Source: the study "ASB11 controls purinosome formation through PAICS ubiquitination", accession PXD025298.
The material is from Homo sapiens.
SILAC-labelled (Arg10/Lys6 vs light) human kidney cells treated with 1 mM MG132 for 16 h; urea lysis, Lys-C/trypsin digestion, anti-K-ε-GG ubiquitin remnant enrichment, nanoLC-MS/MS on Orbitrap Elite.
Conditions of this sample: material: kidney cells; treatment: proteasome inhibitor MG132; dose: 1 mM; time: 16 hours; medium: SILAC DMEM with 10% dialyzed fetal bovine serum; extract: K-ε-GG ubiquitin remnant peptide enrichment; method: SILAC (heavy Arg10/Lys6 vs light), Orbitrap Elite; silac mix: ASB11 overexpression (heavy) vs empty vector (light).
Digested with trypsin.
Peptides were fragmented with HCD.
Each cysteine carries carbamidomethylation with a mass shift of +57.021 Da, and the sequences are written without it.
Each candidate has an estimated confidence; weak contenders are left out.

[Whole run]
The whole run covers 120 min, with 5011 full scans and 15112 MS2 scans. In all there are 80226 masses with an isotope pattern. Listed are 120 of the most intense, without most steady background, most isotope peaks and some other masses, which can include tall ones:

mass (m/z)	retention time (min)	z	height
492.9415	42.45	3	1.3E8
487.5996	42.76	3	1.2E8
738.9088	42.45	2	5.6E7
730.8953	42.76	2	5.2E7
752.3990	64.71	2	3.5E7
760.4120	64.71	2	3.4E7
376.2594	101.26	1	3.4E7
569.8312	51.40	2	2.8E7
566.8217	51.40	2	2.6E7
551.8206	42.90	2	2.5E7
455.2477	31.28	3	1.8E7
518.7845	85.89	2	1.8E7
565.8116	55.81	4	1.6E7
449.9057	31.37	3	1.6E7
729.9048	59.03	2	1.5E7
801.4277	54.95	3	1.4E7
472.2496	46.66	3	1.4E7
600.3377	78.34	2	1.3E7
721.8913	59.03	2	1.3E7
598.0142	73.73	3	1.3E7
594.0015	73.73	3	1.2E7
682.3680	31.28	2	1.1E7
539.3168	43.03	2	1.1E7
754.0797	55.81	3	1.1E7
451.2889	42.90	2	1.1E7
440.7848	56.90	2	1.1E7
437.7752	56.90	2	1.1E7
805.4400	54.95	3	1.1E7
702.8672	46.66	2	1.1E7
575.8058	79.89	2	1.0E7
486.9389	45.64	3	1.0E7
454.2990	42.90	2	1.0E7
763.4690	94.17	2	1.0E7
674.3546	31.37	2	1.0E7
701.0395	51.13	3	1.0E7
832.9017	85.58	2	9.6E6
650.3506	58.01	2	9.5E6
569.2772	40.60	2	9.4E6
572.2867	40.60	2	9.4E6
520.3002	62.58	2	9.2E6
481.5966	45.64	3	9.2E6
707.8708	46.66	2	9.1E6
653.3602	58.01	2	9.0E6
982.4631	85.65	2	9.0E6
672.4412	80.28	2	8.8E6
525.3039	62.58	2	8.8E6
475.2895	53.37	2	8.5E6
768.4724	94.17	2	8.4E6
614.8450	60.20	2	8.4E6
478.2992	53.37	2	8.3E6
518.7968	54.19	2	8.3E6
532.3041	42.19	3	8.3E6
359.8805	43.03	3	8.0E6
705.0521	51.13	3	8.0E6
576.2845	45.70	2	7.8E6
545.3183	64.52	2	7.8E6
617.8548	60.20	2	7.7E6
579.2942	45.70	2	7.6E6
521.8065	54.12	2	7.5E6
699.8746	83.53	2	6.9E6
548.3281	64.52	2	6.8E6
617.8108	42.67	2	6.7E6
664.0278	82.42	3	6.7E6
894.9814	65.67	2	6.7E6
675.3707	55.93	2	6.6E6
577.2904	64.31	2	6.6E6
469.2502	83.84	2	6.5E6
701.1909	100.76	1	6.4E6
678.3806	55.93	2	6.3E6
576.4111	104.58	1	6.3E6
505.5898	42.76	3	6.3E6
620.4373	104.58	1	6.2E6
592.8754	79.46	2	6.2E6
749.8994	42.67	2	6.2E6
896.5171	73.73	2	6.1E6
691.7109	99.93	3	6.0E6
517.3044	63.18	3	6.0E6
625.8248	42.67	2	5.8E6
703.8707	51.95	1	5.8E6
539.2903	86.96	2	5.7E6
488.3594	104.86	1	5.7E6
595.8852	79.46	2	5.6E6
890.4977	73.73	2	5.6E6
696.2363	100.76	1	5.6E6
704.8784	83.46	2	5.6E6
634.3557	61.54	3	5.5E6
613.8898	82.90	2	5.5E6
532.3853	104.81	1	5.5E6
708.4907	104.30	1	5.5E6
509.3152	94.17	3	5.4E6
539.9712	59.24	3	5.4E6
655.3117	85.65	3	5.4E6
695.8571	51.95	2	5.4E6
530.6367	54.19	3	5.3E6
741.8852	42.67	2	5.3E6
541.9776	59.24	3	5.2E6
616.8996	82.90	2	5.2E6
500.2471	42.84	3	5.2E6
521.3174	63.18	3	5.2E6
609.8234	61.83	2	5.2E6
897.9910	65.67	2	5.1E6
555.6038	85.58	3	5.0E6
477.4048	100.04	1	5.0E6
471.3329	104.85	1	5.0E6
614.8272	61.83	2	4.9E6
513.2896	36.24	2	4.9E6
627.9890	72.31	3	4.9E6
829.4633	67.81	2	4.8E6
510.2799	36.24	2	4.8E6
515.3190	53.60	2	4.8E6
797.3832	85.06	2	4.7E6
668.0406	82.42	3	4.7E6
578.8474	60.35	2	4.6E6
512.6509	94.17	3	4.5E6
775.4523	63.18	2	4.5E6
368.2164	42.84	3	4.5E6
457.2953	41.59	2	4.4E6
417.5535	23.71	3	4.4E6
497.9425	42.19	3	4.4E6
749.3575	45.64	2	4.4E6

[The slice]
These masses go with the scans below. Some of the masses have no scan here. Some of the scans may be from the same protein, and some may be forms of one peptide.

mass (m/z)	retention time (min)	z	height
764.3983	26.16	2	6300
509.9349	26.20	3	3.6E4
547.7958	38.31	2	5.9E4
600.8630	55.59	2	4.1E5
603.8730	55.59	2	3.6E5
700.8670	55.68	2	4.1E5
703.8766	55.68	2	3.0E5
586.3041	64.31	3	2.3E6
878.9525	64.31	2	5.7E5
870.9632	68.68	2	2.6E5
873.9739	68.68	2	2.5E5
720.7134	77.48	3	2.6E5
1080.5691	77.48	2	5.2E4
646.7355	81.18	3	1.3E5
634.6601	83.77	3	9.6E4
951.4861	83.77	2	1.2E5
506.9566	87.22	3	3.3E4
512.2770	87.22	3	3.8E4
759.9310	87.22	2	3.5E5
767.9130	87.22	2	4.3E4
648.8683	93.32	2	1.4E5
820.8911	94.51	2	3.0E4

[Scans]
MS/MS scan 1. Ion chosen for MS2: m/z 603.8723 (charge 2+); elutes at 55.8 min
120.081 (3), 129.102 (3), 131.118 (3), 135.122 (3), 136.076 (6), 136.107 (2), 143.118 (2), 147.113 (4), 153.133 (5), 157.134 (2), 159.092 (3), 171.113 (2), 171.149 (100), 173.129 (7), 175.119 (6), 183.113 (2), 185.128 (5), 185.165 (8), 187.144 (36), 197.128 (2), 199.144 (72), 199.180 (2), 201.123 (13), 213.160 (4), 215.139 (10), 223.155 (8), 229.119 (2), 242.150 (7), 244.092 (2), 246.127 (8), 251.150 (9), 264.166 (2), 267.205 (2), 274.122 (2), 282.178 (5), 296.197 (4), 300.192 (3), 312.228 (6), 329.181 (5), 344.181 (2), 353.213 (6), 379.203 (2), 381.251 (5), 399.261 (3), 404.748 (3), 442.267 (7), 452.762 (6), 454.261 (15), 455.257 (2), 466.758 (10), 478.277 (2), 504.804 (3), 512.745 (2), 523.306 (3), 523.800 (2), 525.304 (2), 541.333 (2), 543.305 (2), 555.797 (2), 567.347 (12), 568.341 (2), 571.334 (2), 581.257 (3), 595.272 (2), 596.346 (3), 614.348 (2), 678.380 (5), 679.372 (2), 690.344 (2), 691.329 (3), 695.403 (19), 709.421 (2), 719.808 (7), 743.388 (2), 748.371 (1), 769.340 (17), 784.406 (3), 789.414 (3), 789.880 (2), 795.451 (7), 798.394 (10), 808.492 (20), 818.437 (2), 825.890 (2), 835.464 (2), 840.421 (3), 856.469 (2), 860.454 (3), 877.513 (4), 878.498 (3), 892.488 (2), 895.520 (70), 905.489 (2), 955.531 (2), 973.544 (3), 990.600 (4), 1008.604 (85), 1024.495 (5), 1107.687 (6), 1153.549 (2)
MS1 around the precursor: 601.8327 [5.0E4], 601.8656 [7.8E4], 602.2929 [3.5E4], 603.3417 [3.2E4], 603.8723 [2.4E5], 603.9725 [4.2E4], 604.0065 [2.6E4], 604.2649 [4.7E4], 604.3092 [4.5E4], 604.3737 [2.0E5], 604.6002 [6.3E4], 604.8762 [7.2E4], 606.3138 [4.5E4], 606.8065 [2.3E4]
Matched peaks:
- 153.13: y1
- 282.18: y2
- 353.21: y3
- 454.26: y4
- 567.35: y5
- 695.40: y6
- 808.49: y7
- 404.75: y7²⁺
- 895.52: y8
- 1008.60: y9
- 504.80: y9²⁺
- 199.14: b2
- 312.23: b3
- 399.26: b4
- 135.12: y1-H2O
- 136.11: y1-NH3
- 264.17: y2-H2O
- 678.38: y6-NH3
- 877.51: y8-H2O
- 878.50: y8-NH3
- 990.60: y9-H2O
- 381.25: b4-H2O
- 171.15: a2
- 173.13: int IS-CO
- 183.11: int IS-H2O
- 185.17: int VI-CO
- 187.14: int LT-CO
- 197.13: int LT-H2O
- 201.12: int IS
- 213.16: int VI
- 215.14: int LT
- 242.15: int LQ
- 300.19: int VIS
- 329.18: int SLQ
- 442.27: int ISLQ
- 455.26: y4 M+1
- 568.34: y5 M+1
- 679.37: y6-NH3 M+1
Hits:
  VVISLQLTAEK(+6), 0.99

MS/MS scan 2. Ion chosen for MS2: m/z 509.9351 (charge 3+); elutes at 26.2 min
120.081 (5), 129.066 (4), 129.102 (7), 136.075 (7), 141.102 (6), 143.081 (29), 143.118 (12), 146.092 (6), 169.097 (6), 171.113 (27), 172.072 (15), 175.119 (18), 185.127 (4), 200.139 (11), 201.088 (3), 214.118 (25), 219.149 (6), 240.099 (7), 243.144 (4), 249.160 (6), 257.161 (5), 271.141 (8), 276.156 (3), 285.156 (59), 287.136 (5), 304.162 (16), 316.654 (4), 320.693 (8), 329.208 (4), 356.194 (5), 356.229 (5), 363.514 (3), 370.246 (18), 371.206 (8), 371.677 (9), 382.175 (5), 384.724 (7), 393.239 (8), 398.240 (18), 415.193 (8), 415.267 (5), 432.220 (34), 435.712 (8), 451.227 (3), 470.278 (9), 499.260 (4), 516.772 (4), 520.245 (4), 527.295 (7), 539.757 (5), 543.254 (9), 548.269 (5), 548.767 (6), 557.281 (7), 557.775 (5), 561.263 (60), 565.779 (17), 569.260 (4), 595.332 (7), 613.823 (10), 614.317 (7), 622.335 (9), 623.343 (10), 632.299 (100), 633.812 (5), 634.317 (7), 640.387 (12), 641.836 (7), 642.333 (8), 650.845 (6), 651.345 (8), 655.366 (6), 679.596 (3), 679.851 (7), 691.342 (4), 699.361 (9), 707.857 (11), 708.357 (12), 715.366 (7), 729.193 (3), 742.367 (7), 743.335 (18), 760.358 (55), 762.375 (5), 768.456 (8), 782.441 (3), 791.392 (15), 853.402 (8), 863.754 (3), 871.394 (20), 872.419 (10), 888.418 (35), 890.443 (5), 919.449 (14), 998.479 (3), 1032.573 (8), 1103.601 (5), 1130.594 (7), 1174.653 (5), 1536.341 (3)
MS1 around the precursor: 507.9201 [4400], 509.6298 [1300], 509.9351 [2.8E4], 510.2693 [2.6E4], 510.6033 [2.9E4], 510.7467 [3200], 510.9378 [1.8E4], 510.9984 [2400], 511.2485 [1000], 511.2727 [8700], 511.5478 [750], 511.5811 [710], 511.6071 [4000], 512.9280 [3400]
Matched peaks:
- 175.12: y1
- 304.16: y2
- 432.22: y3
- 561.26: y4
- 632.30: y5
- 316.65: y5²⁺
- 760.36: y6
- 888.42: y7
- 565.78: y8²⁺
- 707.86: y11²⁺
- 171.11: b2
- 285.16: b3
- 398.24: b4
- 640.39: b5
- 320.69: b5²⁺
- 384.72: b6²⁺
- 287.14: y2-NH3
- 415.19: y3-NH3
- 543.25: y4-H2O
- 743.34: y6-NH3
- 371.68: y6-H2O²⁺
- 871.39: y7-NH3
- 435.71: y7-H2O²⁺
- 143.12: a2
- 257.16: a3
- 370.25: a4
- 172.07: int GN
- 201.09: int AE
- 356.23: int LK(gg)
- 371.21: int K(gg)Q
- 470.28: int NLK(gg)
- 499.26: int K(gg)QQ
- 527.30: int GNLK(gg)
- 708.36: y11²⁺ M+1
Hits:
  LGNLK(gg)QQAEQER, 0.99

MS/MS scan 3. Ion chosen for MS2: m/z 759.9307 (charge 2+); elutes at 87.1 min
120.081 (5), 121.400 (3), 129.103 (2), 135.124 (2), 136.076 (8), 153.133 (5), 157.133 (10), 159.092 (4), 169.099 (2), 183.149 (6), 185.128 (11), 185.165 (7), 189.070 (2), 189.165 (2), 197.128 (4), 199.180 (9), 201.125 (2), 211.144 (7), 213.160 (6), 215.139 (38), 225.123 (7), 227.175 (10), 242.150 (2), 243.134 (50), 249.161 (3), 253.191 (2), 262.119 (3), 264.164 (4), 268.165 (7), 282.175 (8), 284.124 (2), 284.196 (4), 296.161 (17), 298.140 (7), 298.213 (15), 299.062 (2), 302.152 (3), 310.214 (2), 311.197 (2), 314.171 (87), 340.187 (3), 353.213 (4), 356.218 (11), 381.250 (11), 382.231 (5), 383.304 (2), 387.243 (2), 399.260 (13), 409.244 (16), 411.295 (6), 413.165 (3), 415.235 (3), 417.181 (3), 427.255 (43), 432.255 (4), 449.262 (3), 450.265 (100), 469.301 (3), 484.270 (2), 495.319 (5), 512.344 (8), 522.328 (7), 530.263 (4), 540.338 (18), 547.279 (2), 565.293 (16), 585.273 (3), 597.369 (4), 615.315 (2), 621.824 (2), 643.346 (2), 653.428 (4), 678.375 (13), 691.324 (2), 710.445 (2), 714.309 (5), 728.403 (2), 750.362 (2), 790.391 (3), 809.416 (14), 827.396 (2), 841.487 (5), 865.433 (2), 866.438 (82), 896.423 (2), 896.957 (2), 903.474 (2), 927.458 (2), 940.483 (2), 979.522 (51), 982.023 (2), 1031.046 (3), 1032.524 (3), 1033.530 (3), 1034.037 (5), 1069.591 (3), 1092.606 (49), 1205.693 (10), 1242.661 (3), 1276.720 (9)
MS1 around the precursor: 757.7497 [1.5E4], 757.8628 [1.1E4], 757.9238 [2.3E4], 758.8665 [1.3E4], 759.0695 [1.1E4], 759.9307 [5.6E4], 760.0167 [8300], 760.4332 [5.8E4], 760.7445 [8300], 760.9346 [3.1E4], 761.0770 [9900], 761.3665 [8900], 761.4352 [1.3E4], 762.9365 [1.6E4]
Matched peaks:
- 153.13: y1
- 282.18: y2
- 353.21: y3
- 450.27: y4
- 565.29: y5
- 678.38: y6
- 809.42: y7
- 866.44: y8
- 979.52: y9
- 1092.61: y10
- 1205.69: y11
- 1276.72: y12
- 243.13: b2
- 314.17: b3
- 427.26: b4
- 540.34: b5
- 653.43: b6
- 710.45: b7
- 841.49: b8
- 1069.59: b10
- 135.12: y1-H2O
- 264.16: y2-H2O
- 432.26: y4-H2O
- 547.28: y5-H2O
- 225.12: b2-H2O
- 296.16: b3-H2O
- 409.24: b4-H2O
- 522.33: b5-H2O
- 215.14: a2
- 399.26: a4
- 512.34: a5
- 157.13: int LA-CO
- 169.10: int PA
- 185.13: int LA
- 189.07: int GM
- 199.18: int IL-CO
- 227.18: int IL
- 284.12: int DPA
- 284.20: int LLG
- 298.14: int PAE
- 298.21: int LAI
- 302.15: int LGM
- 411.30: int LAIL
- 413.17: int DPAE
- 415.24: int LLGM
- 417.18: int GMLD
Hits:
  ELAILLGMLDPAEK(+6), 0.99

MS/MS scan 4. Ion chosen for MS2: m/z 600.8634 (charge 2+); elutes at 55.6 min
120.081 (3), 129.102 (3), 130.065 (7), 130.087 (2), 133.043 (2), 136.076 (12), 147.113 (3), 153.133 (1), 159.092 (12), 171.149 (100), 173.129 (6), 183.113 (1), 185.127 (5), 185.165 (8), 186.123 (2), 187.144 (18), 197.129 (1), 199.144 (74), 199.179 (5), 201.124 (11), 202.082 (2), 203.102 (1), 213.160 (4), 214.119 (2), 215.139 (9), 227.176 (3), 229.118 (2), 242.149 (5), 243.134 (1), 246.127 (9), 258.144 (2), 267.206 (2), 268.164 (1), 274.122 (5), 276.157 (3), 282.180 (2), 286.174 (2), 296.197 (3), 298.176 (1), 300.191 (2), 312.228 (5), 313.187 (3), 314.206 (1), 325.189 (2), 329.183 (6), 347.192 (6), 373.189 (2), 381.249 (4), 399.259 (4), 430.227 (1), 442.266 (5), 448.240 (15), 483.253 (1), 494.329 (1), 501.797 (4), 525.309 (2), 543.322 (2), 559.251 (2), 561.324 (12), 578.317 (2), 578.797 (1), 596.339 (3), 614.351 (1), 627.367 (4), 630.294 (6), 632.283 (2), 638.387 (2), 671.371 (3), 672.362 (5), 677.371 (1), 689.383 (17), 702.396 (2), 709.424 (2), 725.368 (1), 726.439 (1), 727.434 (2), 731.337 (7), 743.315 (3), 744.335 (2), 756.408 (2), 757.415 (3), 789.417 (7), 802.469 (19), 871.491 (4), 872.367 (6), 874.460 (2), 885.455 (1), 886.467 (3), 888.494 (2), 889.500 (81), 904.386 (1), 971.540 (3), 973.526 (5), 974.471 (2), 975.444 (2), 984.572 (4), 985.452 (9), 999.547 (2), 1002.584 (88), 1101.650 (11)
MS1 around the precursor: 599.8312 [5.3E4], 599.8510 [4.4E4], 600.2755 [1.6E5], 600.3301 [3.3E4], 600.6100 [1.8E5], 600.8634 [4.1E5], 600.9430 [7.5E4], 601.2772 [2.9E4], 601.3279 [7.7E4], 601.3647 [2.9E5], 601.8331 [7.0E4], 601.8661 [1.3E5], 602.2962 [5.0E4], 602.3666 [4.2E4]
Against scan 1, this peptide measures about 6.02 Da lighter. The peaks in common include that scan's b2, b3 and b4. Moved by the same mass: scan 1's y1 to 147.11, y2 to 276.16, y3 to 347.19, y4 to 448.24, y5 to 561.32.
Matched peaks:
- 147.11: y1
- 276.16: y2
- 347.19: y3
- 448.24: y4
- 561.32: y5
- 689.38: y6
- 802.47: y7
- 889.50: y8
- 1002.58: y9
- 501.80: y9²⁺
- 1101.65: y10
- 199.14: b2
- 312.23: b3
- 399.26: b4
- 129.10: y1-H2O
- 130.09: y1-NH3
- 258.14: y2-H2O
- 329.18: y3-H2O
- 430.23: y4-H2O
- 671.37: y6-H2O
- 672.36: y6-NH3
- 871.49: y8-H2O
- 984.57: y9-H2O
- 381.25: b4-H2O
- 494.33: b5-H2O
- 171.15: a2
- 173.13: int IS-CO
- 183.11: int IS-H2O
- 185.17: int VI-CO
- 187.14: int LT-CO
- 197.13: int LT-H2O
- 201.12: int IS
- 213.16: int VI
- 215.14: int LT
- 242.15: int LQ
- 268.16: int LTA-H2O
- 282.18: int VIS-H2O
- 286.17: int LTA
- 296.20: int ISL-H2O
- 300.19: int VIS
- 314.21: int ISL
- 442.27: int ISLQ
Hits:
  VVISLQLTAEK, 0.99

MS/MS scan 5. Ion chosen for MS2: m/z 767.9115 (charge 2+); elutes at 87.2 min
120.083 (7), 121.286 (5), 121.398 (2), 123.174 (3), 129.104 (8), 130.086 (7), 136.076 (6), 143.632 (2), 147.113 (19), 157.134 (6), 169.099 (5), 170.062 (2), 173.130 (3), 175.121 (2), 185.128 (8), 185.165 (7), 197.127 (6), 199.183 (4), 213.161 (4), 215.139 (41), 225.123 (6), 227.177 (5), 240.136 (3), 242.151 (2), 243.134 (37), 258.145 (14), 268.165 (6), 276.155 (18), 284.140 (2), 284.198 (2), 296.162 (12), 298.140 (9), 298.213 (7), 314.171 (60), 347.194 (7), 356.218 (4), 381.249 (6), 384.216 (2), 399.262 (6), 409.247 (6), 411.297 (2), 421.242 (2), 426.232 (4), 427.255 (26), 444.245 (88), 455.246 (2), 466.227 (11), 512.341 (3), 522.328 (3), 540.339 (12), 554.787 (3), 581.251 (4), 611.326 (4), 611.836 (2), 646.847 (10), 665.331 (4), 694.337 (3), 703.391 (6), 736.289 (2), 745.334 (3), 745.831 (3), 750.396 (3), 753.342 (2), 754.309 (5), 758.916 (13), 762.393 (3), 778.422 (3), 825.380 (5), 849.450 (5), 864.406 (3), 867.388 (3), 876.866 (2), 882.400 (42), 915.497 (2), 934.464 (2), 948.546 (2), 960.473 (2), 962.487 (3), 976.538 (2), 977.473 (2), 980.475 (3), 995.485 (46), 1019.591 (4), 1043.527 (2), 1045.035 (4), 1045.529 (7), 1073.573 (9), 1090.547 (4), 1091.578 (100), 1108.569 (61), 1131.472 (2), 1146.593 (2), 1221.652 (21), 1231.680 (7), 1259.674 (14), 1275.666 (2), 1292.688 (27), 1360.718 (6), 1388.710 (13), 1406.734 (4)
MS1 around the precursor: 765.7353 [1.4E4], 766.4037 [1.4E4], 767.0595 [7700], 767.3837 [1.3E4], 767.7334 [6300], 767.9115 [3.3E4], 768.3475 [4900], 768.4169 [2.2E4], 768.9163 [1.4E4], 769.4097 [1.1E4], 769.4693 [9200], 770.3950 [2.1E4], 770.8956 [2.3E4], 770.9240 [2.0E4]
Against scan 3, this peptide measures about 15.96 Da heavier. Recurring here: scan 3's b2, b3, b4 and b5. Moved by the same mass: that scan's y5 to 581.25, y6 to 694.34, y7 to 825.38, y8 to 882.40, y9 to 995.49.
Matched peaks:
- 147.11: y1
- 276.16: y2
- 347.19: y3
- 444.25: y4
- 581.25: y5
- 694.34: y6
- 825.38: y7
- 882.40: y8
- 995.49: y9
- 1108.57: y10
- 554.79: y10²⁺
- 1221.65: y11
- 611.33: y11²⁺
- 1292.69: y12
- 646.85: y12²⁺
- 703.39: y13²⁺
- 243.13: b2
- 314.17: b3
- 427.26: b4
- 540.34: b5
- 1091.58: b10
- 1259.67: b12
- 1388.71: b13
- 129.10: y1-H2O
- 130.09: y1-NH3
- 258.15: y2-H2O
- 426.23: y4-H2O
- 977.47: y9-H2O
- 1275.67: y12-NH3
- 225.12: b2-H2O
- 296.16: b3-H2O
- 409.25: b4-H2O
- 522.33: b5-H2O
- 1073.57: b10-H2O
- 215.14: a2
- 399.26: a4
- 512.34: a5
- 1231.68: a12
- 1360.72: a13
- 157.13: int LA-CO
- 169.10: int PA
- 185.13: int LA
- 199.18: int IL-CO
- 227.18: int IL
- 284.20: int LLG
- 298.14: int PAE
- 298.21: int LAI
- 411.30: int LAIL
- 611.84: y11²⁺ M+1
Hits:
  ELAILLGMLDPAEK plus a sodium ion in place of a proton (+21.982 Da), site not determined, 0.90

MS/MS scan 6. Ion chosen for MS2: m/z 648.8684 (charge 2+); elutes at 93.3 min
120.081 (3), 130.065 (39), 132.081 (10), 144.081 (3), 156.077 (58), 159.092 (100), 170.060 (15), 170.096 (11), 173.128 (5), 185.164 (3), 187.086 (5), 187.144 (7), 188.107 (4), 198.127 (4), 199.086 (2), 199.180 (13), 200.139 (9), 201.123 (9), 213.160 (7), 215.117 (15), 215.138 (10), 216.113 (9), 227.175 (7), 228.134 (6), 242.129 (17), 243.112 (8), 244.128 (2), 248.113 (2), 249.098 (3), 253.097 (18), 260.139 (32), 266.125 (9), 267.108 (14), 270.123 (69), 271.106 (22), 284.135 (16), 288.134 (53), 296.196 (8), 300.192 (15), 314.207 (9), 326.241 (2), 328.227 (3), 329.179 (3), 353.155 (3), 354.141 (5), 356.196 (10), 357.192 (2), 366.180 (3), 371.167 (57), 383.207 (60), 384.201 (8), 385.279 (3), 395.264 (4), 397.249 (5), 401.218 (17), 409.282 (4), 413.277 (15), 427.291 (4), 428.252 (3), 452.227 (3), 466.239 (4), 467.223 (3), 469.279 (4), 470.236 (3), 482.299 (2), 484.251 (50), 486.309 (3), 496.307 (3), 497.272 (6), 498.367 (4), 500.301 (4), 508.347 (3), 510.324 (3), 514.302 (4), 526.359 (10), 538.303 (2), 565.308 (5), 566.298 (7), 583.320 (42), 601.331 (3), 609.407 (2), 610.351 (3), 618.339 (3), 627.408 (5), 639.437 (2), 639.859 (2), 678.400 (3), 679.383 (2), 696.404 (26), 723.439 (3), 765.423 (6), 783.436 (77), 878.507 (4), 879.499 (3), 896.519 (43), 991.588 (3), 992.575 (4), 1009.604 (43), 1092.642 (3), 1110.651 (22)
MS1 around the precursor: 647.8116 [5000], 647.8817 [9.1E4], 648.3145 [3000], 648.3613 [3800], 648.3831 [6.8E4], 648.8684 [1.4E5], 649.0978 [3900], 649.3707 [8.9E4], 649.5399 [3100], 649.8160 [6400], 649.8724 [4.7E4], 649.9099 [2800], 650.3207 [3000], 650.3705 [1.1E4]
Matched peaks:
- 156.08: y1
- 284.14: y2
- 371.17: y3
- 484.25: y4
- 583.32: y5
- 696.40: y6
- 783.44: y7
- 896.52: y8
- 1009.60: y9
- 1110.65: y10
- 288.13: b2
- 401.22: b3
- 514.30: b4
- 601.33: b5
- 266.13: y2-H2O
- 267.11: y2-NH3
- 353.16: y3-H2O
- 354.14: y3-NH3
- 466.24: y4-H2O
- 467.22: y4-NH3
- 565.31: y5-H2O
- 566.30: y5-NH3
- 679.38: y6-NH3
- 765.42: y7-H2O
- 878.51: y8-H2O
- 879.50: y8-NH3
- 991.59: y9-H2O
- 992.58: y9-NH3
- 1092.64: y10-H2O
- 270.12: b2-H2O
- 383.21: b3-H2O
- 260.14: a2
- 486.31: a4
- 639.86: parent-H2O²⁺
- 173.13: int LS-CO
- 185.16: int LV-CO
- 187.14: int TL-CO
- 199.18: int LL-CO
- 201.12: int LS
- 213.16: int LV
- 215.14: int TL
- 227.18: int LL
- 296.20: int LLS-H2O
- 300.19: int SLV
- 314.21: int LLS
- 326.24: int LVL
- 328.23: int TLL
- 329.18: int LSQ
- 413.28: int LSLV
- 427.29: int LLSL
- 428.25: int VLSQ
- 159.09: imm. W
Hits:
  WTLLSLVLSQH, 0.99

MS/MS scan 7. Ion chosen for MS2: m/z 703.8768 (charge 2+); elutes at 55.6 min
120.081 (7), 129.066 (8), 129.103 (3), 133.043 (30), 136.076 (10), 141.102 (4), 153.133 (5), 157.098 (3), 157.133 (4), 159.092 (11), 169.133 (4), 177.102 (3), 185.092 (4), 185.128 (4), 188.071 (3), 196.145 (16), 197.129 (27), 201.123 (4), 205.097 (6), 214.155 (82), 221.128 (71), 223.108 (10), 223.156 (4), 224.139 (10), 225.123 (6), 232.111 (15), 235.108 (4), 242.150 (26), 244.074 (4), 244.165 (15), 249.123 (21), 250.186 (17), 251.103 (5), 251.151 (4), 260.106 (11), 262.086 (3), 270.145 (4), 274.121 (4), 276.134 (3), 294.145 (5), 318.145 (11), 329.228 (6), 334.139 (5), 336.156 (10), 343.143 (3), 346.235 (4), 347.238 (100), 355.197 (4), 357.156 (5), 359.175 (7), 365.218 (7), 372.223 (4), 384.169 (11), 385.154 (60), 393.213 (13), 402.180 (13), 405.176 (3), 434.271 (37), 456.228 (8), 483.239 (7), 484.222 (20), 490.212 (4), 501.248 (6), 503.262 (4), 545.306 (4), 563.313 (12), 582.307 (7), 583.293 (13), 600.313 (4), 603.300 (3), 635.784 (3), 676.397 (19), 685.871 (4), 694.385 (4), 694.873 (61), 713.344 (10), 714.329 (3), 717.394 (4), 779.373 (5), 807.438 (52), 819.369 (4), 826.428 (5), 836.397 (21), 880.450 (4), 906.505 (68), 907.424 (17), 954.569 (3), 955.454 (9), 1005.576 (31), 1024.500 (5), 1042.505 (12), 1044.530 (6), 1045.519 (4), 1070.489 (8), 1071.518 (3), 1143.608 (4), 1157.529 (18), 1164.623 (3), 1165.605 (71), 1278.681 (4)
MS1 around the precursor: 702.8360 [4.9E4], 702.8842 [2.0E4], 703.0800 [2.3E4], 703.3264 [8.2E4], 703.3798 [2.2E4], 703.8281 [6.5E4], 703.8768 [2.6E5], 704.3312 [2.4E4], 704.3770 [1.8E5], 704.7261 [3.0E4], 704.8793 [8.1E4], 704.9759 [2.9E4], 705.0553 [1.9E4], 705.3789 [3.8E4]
Matched peaks:
- 153.13: y1
- 250.19: y2
- 347.24: y3
- 434.27: y4
- 563.31: y5
- 676.40: y6
- 807.44: y7
- 906.51: y8
- 1005.58: y9
- 1165.61: y10
- 1278.68: y11
- 242.15: b2
- 402.18: b3
- 501.25: b4
- 600.31: b5
- 329.23: y3-H2O
- 545.31: y5-H2O
- 224.14: b2-H2O
- 225.12: b2-NH3
- 384.17: b3-H2O
- 385.15: b3-NH3
- 483.24: b4-H2O
- 484.22: b4-NH3
- 582.31: b5-H2O
- 713.34: b6-H2O
- 714.33: b6-NH3
- 826.43: b7-H2O
- 1042.51: b9-H2O
- 214.16: a2
- 694.87: parent-H2O²⁺
- 157.10: int SP-CO
- 185.09: int SP
- 232.11: int CV-CO
- 260.11: int CV
- 274.12: int IC
- 359.18: int CVV
- 490.21: int CVVM
- 133.04: imm. C(cam)
Hits:
  QICVVMLESPPK(+6), 0.99

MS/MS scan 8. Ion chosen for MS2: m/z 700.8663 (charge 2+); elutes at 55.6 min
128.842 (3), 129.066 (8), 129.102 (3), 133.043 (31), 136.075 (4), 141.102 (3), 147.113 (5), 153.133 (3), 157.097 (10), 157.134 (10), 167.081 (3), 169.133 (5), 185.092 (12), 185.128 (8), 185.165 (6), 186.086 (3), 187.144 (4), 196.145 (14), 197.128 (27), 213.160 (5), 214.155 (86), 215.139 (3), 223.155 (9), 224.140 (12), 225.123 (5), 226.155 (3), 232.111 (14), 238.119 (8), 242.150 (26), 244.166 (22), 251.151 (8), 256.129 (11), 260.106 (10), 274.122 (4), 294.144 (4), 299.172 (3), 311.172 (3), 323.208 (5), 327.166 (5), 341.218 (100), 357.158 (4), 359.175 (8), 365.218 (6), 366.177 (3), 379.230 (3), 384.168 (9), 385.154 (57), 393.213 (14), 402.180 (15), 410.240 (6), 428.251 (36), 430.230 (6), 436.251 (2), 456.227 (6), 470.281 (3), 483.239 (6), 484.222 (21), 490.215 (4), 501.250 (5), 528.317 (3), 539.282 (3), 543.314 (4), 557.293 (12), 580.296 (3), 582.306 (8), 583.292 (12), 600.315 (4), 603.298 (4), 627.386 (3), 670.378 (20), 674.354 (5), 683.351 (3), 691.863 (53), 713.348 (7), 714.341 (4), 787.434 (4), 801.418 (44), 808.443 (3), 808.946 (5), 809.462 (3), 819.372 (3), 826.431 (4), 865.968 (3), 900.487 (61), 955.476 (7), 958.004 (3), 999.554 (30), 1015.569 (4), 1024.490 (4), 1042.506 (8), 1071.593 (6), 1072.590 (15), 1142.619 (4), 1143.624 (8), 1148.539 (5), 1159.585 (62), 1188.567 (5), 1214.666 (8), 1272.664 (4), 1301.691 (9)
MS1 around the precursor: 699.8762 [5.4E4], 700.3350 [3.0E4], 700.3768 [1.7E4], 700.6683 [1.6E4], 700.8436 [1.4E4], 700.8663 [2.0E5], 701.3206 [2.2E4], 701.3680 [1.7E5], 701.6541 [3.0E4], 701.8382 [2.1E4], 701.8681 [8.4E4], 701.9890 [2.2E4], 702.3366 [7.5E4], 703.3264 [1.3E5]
Relative to scan 7, the neutral mass is about 6.02 Da lighter. Recurring here: that scan's b2, b3, b4 and b5. Shifted by that mass: that scan's y1 to 147.11, y2 to 244.17, y3 to 341.22, y4 to 428.25, y5 to 557.29.
Matched peaks:
- 147.11: y1
- 244.17: y2
- 341.22: y3
- 428.25: y4
- 557.29: y5
- 670.38: y6
- 801.42: y7
- 900.49: y8
- 999.55: y9
- 1159.59: y10
- 580.30: y10²⁺
- 1272.66: y11
- 242.15: b2
- 402.18: b3
- 501.25: b4
- 600.32: b5
- 129.10: y1-H2O
- 226.16: y2-H2O
- 323.21: y3-H2O
- 410.24: y4-H2O
- 539.28: y5-H2O
- 224.14: b2-H2O
- 225.12: b2-NH3
- 384.17: b3-H2O
- 385.15: b3-NH3
- 483.24: b4-H2O
- 484.22: b4-NH3
- 582.31: b5-H2O
- 583.29: b5-NH3
- 713.35: b6-H2O
- 826.43: b7-H2O
- 955.48: b8-H2O
- 1042.51: b9-H2O
- 214.16: a2
- 691.86: parent-H2O²⁺
- 157.10: int SP-CO
- 167.08: int SP-H2O
- 185.09: int SP
- 232.11: int CV-CO
- 260.11: int CV
- 274.12: int IC
- 359.18: int CVV
- 490.22: int CVVM
- 133.04: imm. C(cam)
- 714.34: b6-H2O M+1
Hits:
  QICVVMLESPPK, 0.99

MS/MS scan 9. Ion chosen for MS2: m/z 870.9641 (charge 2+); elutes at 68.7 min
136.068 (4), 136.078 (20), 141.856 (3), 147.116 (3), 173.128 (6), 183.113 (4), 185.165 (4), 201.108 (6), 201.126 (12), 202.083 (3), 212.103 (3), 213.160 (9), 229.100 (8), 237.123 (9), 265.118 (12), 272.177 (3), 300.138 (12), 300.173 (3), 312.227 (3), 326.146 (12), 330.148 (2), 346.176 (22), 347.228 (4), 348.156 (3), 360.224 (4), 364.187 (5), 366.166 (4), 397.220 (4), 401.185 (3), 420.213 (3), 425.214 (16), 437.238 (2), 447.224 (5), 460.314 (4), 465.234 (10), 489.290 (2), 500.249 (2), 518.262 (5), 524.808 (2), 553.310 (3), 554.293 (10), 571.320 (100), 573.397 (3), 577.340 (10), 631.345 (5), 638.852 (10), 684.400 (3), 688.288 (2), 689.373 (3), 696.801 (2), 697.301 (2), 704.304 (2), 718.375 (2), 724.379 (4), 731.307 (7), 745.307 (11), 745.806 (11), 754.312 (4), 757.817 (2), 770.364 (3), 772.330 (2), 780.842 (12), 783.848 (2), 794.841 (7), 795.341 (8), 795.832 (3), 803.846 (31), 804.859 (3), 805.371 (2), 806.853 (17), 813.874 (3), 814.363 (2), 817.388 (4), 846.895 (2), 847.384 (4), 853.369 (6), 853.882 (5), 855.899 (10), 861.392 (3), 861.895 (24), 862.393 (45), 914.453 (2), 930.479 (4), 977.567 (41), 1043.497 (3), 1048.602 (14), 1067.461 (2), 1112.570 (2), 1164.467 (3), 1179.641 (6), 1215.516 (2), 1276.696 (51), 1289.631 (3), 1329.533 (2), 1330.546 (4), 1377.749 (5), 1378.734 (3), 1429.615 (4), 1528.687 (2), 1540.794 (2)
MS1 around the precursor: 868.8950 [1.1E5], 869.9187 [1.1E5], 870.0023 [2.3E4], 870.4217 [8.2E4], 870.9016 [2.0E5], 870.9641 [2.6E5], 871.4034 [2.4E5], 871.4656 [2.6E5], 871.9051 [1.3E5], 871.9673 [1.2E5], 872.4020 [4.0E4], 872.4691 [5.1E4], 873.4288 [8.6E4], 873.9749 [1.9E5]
Matched peaks:
- 147.12: y1
- 347.23: y3
- 460.31: y4
- 573.40: y5
- 977.57: y9
- 489.29: y9²⁺
- 1048.60: y10
- 524.81: y10²⁺
- 1179.64: y11
- 1276.70: y12
- 638.85: y12²⁺
- 1377.75: y13
- 689.37: y13²⁺
- 1540.79: y14
- 201.13: b2
- 364.19: b3
- 465.23: b4
- 183.11: b2-H2O
- 346.18: b3-H2O
- 447.22: b4-H2O
- 173.13: a2
- 437.24: a4
- 300.14: int PMA
- 330.15: int TPM
- 348.16: int TYT-H2O
- 366.17: int TYT
- 401.19: int TPMA
- 518.26: int PGSYL
- 631.35: int PGSYLI
- 136.08: imm. Y
- 1378.73: y13 M+1
Hits:
  VTYTPMAPGSYLISIK, 0.99

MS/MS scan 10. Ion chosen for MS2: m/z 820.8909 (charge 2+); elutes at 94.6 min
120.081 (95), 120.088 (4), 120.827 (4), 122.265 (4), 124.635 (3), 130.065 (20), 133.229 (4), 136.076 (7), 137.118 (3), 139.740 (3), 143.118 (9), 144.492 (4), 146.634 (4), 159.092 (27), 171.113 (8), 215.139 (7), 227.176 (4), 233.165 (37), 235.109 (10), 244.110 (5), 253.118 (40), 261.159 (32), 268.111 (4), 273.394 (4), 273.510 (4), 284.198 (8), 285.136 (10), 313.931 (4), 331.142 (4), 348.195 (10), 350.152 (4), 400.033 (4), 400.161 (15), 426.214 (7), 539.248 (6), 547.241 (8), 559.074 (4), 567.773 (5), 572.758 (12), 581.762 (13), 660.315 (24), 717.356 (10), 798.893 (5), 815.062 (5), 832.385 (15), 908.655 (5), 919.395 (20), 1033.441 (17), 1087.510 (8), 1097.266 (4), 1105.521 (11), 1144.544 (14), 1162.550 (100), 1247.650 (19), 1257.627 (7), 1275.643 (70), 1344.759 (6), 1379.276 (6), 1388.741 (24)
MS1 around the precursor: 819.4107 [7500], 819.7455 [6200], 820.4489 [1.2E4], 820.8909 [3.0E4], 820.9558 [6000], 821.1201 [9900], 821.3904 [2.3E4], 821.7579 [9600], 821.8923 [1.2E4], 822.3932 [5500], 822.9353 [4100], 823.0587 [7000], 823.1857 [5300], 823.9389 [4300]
Matched peaks:
- 253.12: y2
- 285.14: b2
- 400.16: b3
- 547.24: b4
- 660.32: b5
- 717.36: b6
- 832.39: b7
- 919.40: b8
- 581.76: b10²⁺
- 235.11: y2-H2O
- 348.20: y3-H2O
- 572.76: b10-H2O²⁺
- 284.20: int GIL
- 331.14: int SWG
- 120.08: imm. F
- 159.09: imm. W
Hits:
  FHDFLGDSWGILFS, 0.99

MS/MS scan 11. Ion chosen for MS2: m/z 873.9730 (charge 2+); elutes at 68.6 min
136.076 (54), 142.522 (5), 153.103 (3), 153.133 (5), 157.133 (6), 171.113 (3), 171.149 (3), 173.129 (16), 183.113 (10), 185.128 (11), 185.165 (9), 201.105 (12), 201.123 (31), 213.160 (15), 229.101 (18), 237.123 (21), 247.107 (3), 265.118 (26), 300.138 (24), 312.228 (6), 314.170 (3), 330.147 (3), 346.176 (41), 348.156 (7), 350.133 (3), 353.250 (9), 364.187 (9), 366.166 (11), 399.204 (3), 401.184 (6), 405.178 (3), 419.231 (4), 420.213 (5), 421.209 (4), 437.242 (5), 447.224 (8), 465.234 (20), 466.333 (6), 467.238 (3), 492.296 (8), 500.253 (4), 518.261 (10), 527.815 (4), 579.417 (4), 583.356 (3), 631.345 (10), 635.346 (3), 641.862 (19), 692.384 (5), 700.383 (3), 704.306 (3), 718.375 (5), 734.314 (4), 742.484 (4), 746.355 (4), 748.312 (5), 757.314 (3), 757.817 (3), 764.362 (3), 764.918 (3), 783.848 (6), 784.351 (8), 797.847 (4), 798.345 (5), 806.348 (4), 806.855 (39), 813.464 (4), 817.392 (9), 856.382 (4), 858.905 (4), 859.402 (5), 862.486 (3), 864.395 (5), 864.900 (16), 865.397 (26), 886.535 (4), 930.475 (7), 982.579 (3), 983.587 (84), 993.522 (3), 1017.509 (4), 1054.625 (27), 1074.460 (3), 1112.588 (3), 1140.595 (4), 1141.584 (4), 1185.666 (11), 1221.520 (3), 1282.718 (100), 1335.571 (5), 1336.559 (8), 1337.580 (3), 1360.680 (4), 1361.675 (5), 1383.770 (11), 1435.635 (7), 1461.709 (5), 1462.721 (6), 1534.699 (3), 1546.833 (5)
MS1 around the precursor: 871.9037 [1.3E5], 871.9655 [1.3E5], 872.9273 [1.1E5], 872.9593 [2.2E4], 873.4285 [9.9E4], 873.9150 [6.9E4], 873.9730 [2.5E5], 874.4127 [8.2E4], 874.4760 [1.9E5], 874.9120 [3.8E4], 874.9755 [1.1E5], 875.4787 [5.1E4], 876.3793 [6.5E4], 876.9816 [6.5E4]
Against scan 9, the neutral mass is about 6.02 Da heavier. Shared peaks include that scan's b2, b3 and b4. Moved by the same mass: that scan's y1 to 153.13, y3 to 353.25, y4 to 466.33, y5 to 579.42, y9 to 983.59.
Matched peaks:
- 153.13: y1
- 353.25: y3
- 466.33: y4
- 579.42: y5
- 742.48: y6
- 886.54: y8
- 983.59: y9
- 492.30: y9²⁺
- 1054.63: y10
- 527.82: y10²⁺
- 1185.67: y11
- 1282.72: y12
- 641.86: y12²⁺
- 1383.77: y13
- 692.38: y13²⁺
- 1546.83: y14
- 201.12: b2
- 364.19: b3
- 465.23: b4
- 764.36: b7
- 764.92: y14-H2O²⁺
- 183.11: b2-H2O
- 346.18: b3-H2O
- 447.22: b4-H2O
- 746.36: b7-H2O
- 173.13: a2
- 437.24: a4
- 201.11: int PM-CO
- 229.10: int PM
- 237.12: int TY-CO
- 247.11: int TY-H2O
- 265.12: int TY
- 300.14: int PMA
- 330.15: int TPM
- 348.16: int TYT-H2O
- 366.17: int TYT
- 401.18: int TPMA
- 405.18: int PGSY
- 421.21: int GSYL
- 518.26: int PGSYL
- 631.35: int PGSYLI
- 136.08: imm. Y
Hits:
  VTYTPMAPGSYLISIK(+6), 0.99

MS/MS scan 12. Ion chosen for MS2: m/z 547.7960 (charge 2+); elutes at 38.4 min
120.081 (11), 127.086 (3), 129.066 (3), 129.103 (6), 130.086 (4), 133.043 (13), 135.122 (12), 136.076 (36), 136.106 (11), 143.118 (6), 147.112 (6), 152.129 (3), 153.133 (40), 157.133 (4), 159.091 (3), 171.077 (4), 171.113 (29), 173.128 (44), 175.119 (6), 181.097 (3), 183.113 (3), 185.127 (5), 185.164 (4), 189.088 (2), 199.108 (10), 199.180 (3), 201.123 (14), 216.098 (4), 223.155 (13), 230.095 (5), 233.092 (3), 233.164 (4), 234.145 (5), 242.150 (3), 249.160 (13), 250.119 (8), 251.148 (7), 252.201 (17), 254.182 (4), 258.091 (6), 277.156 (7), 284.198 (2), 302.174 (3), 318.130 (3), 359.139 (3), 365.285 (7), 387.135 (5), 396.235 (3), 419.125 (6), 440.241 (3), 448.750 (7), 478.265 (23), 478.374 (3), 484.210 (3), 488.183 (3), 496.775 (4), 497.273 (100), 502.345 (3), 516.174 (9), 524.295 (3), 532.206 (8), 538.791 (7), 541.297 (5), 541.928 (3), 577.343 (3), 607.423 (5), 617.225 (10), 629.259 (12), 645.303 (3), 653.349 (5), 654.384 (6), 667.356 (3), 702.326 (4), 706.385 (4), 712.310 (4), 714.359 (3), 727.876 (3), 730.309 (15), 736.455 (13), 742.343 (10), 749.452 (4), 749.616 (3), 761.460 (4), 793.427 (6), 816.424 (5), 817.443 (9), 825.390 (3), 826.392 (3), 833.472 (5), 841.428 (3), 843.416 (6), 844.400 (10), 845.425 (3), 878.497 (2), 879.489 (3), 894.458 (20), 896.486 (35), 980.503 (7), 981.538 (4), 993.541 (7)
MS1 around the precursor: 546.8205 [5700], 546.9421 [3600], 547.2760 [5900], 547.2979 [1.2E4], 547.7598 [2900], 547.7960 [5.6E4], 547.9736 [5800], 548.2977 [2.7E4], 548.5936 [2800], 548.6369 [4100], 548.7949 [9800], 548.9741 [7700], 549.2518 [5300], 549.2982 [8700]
Matched peaks:
- 153.13: y1
- 252.20: y2
- 365.29: y3
- 478.37: y4
- 607.42: y5
- 736.46: y6
- 896.49: y7
- 448.75: y7²⁺
- 993.54: y8
- 497.27: y8²⁺
- 199.11: b2
- 359.14: b3
- 488.18: b4
- 617.23: b5
- 730.31: b6
- 135.12: y1-H2O
- 136.11: y1-NH3
- 440.24: y7-NH3²⁺
- 181.10: b2-H2O
- 712.31: b6-H2O
- 825.39: b7-H2O
- 171.11: a2
- 538.79: parent-H2O²⁺
- 230.10: int PC-CO
- 258.09: int PC
- 387.14: int PCE
- 419.13: int CEE
- 516.17: int PCEE
- 532.21: int CEEI
- 629.26: int PCEEI
- 742.34: int PCEEIL
- 133.04: imm. C(cam)
Hits:
  TPCEEILVK(+6), 0.99

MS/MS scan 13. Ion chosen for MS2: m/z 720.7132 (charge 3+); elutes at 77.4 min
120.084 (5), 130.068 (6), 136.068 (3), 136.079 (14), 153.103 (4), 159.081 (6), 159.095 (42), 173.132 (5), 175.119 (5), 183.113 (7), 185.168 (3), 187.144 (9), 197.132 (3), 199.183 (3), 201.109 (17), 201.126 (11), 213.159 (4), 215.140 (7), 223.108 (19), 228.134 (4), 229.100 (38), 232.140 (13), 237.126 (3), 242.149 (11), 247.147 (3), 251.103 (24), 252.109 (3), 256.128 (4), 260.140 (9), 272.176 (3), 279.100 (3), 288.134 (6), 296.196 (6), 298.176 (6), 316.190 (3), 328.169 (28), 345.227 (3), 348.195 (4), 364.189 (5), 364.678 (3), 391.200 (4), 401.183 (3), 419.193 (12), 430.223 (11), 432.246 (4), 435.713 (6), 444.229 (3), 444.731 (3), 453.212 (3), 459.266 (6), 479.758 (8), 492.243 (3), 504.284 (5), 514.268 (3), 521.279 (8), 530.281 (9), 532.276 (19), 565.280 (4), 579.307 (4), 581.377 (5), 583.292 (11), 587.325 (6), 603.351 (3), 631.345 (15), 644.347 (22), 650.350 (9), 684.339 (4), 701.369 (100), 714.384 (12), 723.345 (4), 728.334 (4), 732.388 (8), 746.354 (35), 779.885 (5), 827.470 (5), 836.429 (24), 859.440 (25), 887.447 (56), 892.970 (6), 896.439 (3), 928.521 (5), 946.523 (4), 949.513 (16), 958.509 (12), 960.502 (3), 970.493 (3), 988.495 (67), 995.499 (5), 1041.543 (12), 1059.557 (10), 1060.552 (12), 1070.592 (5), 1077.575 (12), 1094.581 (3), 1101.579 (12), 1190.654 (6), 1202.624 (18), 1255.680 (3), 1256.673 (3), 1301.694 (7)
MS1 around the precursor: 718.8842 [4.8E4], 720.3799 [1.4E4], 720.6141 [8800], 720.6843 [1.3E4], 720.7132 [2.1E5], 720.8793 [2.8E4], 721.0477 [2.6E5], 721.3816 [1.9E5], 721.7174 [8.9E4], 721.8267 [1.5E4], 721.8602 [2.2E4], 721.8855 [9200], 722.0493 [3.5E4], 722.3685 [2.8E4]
Matched peaks:
- 175.12: y1
- 232.14: y2
- 345.23: y3
- 459.27: y4
- 587.33: y5
- 644.35: y6
- 701.37: y7
- 887.45: y8
- 444.23: y8²⁺
- 988.50: y9
- 1101.58: y10
- 1202.62: y11
- 1301.69: y12
- 229.10: b2
- 328.17: b3
- 583.29: b6
- 746.35: b7
- 859.44: b8
- 958.51: b9
- 1059.56: b10
- 684.34: y7-NH3
- 435.71: y8-NH3²⁺
- 970.49: y9-H2O
- 565.28: b6-H2O
- 1041.54: b10-H2O
- 1255.68: b12-H2O
- 201.11: a2
- 173.13: int VT-CO
- 183.11: int VT-H2O
- 185.17: int IV-CO
- 187.14: int TI-CO
- 197.13: int VP
- 201.13: int VT
- 213.16: int IV
- 215.14: int TI
- 228.13: int NI
- 256.13: int PGT
- 260.14: int TW-CO
- 288.13: int TW
- 298.18: int TIT-H2O
- 316.19: int TIT
- 419.19: int PGTY
- 532.28: int PGTYI
- 631.35: int PGTYIV
- 444.73: y8²⁺ M+1
- 1060.55: b10 M+1
- 1256.67: b12-H2O M+1
Hits:
  PMVPGTYIVTITWGGQNIGR, 0.99

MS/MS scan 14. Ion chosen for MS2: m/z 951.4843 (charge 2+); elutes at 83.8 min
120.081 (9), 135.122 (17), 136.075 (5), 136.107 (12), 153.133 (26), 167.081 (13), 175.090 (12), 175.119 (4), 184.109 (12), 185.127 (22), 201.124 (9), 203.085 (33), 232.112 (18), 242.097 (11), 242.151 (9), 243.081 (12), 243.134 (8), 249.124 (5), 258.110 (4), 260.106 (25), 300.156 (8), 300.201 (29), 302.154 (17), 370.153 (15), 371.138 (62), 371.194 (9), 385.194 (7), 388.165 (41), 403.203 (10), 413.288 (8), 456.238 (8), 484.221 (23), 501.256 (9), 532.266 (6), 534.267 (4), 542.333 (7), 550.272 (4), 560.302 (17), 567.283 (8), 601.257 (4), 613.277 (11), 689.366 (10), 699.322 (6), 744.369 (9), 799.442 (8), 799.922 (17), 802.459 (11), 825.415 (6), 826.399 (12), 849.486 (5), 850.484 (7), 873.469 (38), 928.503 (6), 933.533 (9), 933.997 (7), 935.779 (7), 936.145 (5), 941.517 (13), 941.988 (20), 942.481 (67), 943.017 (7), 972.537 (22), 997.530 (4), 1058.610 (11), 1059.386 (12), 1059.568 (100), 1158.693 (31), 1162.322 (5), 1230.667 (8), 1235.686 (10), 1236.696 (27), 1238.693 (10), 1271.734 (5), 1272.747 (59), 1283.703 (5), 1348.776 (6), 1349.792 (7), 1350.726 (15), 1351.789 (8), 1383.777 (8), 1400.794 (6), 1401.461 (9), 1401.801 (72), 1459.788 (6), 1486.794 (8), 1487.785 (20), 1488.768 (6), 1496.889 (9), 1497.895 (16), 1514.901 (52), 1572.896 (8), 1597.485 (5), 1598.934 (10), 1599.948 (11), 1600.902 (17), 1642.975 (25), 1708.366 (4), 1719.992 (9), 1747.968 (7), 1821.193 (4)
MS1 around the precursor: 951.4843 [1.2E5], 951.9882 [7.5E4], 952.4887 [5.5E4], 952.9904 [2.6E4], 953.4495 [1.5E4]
Matched peaks:
- 185.13: y1
- 300.16: y2
- 560.30: y4
- 873.47: y7
- 972.54: y8
- 1059.57: y9
- 260.11: b2
- 388.17: b3
- 242.10: b2-H2O
- 243.08: b2-NH3
- 370.15: b3-H2O
- 371.14: b3-NH3
- 484.22: b4-NH3
- 232.11: a2
- 942.48: parent-H2O²⁺
- 371.19: int QLE
- 456.24: int LENV
- 120.08: imm. F
Hits:
  QMQLENVSVALEFLDR(+10), 0.99

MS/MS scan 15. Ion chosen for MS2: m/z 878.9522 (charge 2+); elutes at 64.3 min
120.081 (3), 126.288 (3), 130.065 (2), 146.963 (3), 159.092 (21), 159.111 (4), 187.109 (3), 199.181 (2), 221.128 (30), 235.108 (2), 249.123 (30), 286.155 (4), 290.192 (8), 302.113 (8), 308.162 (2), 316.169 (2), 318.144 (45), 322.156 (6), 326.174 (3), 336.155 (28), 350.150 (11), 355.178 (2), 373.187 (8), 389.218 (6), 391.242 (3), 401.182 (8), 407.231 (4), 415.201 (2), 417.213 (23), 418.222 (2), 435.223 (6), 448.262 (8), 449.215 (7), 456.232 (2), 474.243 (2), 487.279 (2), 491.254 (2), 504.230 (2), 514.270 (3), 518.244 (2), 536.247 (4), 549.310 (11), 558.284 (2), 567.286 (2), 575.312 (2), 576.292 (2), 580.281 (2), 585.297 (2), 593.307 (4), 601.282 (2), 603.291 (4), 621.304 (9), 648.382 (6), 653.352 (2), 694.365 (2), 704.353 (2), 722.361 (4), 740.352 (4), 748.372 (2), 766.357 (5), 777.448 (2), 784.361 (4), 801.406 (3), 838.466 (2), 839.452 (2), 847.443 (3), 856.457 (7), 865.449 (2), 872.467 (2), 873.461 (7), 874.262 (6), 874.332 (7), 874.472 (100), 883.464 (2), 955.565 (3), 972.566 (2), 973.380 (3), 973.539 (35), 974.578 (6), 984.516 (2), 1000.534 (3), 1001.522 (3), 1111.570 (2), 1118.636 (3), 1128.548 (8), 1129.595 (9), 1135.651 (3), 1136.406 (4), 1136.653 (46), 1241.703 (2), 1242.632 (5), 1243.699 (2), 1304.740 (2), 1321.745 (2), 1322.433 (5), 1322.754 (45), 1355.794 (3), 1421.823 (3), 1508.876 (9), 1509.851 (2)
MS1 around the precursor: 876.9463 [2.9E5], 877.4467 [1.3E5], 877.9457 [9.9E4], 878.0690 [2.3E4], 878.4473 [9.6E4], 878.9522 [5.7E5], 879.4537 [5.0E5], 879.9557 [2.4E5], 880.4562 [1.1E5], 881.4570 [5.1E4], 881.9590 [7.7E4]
Matched peaks:
- 290.19: y2
- 391.24: y3
- 448.26: y4
- 549.31: y5
- 648.38: y6
- 389.22: y7²⁺
- 874.47: y8
- 973.54: y9
- 487.28: y9²⁺
- 249.12: b2
- 336.16: b3
- 435.22: b4
- 621.30: b5
- 784.36: b6
- 856.46: y8-H2O
- 318.14: b3-H2O
- 417.21: b4-H2O
- 603.29: b5-H2O
- 766.36: b6-H2O
- 221.13: a2
- 308.16: a3
- 407.23: a4
- 593.31: a5
- 159.11: int SV-CO
- 187.11: int SV
- 235.11: int FS
- 286.16: int VW
- 322.16: int WY-CO
- 326.17: int VPE
- 350.15: int WY
- 355.18: int SVW-H2O
- 373.19: int SVW
- 449.22: int VWY
- 536.25: int SVWY
- 585.30: int PEVTGT
- 120.08: imm. F
- 159.09: imm. W
- 418.22: b4-H2O M+1
Hits:
  TFSVWYVPEVTGTHK(+6), 0.99

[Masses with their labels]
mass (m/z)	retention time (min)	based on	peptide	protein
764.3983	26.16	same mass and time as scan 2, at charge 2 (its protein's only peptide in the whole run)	LGNLK(gg)QQAEQER	ZWINT (rests on one peptide)
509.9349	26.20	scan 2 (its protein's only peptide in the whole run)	LGNLK(gg)QQAEQER	ZWINT (rests on one peptide)
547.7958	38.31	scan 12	TPCEEILVK(+6)	FLNA
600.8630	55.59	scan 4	VVISLQLTAEK	PRDX6
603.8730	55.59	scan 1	VVISLQLTAEK(+6)	PRDX6
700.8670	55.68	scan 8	QICVVMLESPPK	PCBP2 (or a close relative)
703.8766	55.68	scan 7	QICVVMLESPPK(+6)	PCBP2 (or a close relative)
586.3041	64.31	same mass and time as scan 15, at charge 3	TFSVWYVPEVTGTHK(+6)	FLNA
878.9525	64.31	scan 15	TFSVWYVPEVTGTHK(+6)	FLNA
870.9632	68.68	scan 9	VTYTPMAPGSYLISIK	FLNA
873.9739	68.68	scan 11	VTYTPMAPGSYLISIK(+6)	FLNA
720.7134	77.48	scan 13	PMVPGTYIVTITWGGQNIGR	FLNA
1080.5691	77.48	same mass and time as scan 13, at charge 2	PMVPGTYIVTITWGGQNIGR	FLNA
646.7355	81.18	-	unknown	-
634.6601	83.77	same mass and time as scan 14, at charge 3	QMQLENVSVALEFLDR(+10)	FLNA (or a close relative)
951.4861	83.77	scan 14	QMQLENVSVALEFLDR(+10)	FLNA (or a close relative)
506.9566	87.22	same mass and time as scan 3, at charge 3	ELAILLGMLDPAEK(+6)	PRDX6
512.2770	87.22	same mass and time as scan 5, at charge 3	ELAILLGMLDPAEK and a sodium ion in place of a proton (+21.982 Da), position not fixed by the fragments	PRDX6
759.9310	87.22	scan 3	ELAILLGMLDPAEK(+6)	PRDX6
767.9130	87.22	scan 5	ELAILLGMLDPAEK plus a sodium ion in place of a proton (+21.982 Da), site not determined	PRDX6
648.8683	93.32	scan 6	WTLLSLVLSQH	LTN1
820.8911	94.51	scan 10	FHDFLGDSWGILFS	PRDX6

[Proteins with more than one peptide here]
- Scans 1, 3, 4, 5 and 10: 3 peptides of Peroxiredoxin-6 (PRDX6, P30041). These scans cover residues 25-38, 109-122 and 163-173 of its 224 residues.
- Scans 9, 11, 12, 13, 14 and 15: 5 peptides of Filamin-A (FLNA, P21333). These scans cover residues 101-116, 341-355, 544-563, 2485-2500 and 2599-2607 of its 2647 residues. 1 of the peptides could also come from a close relative.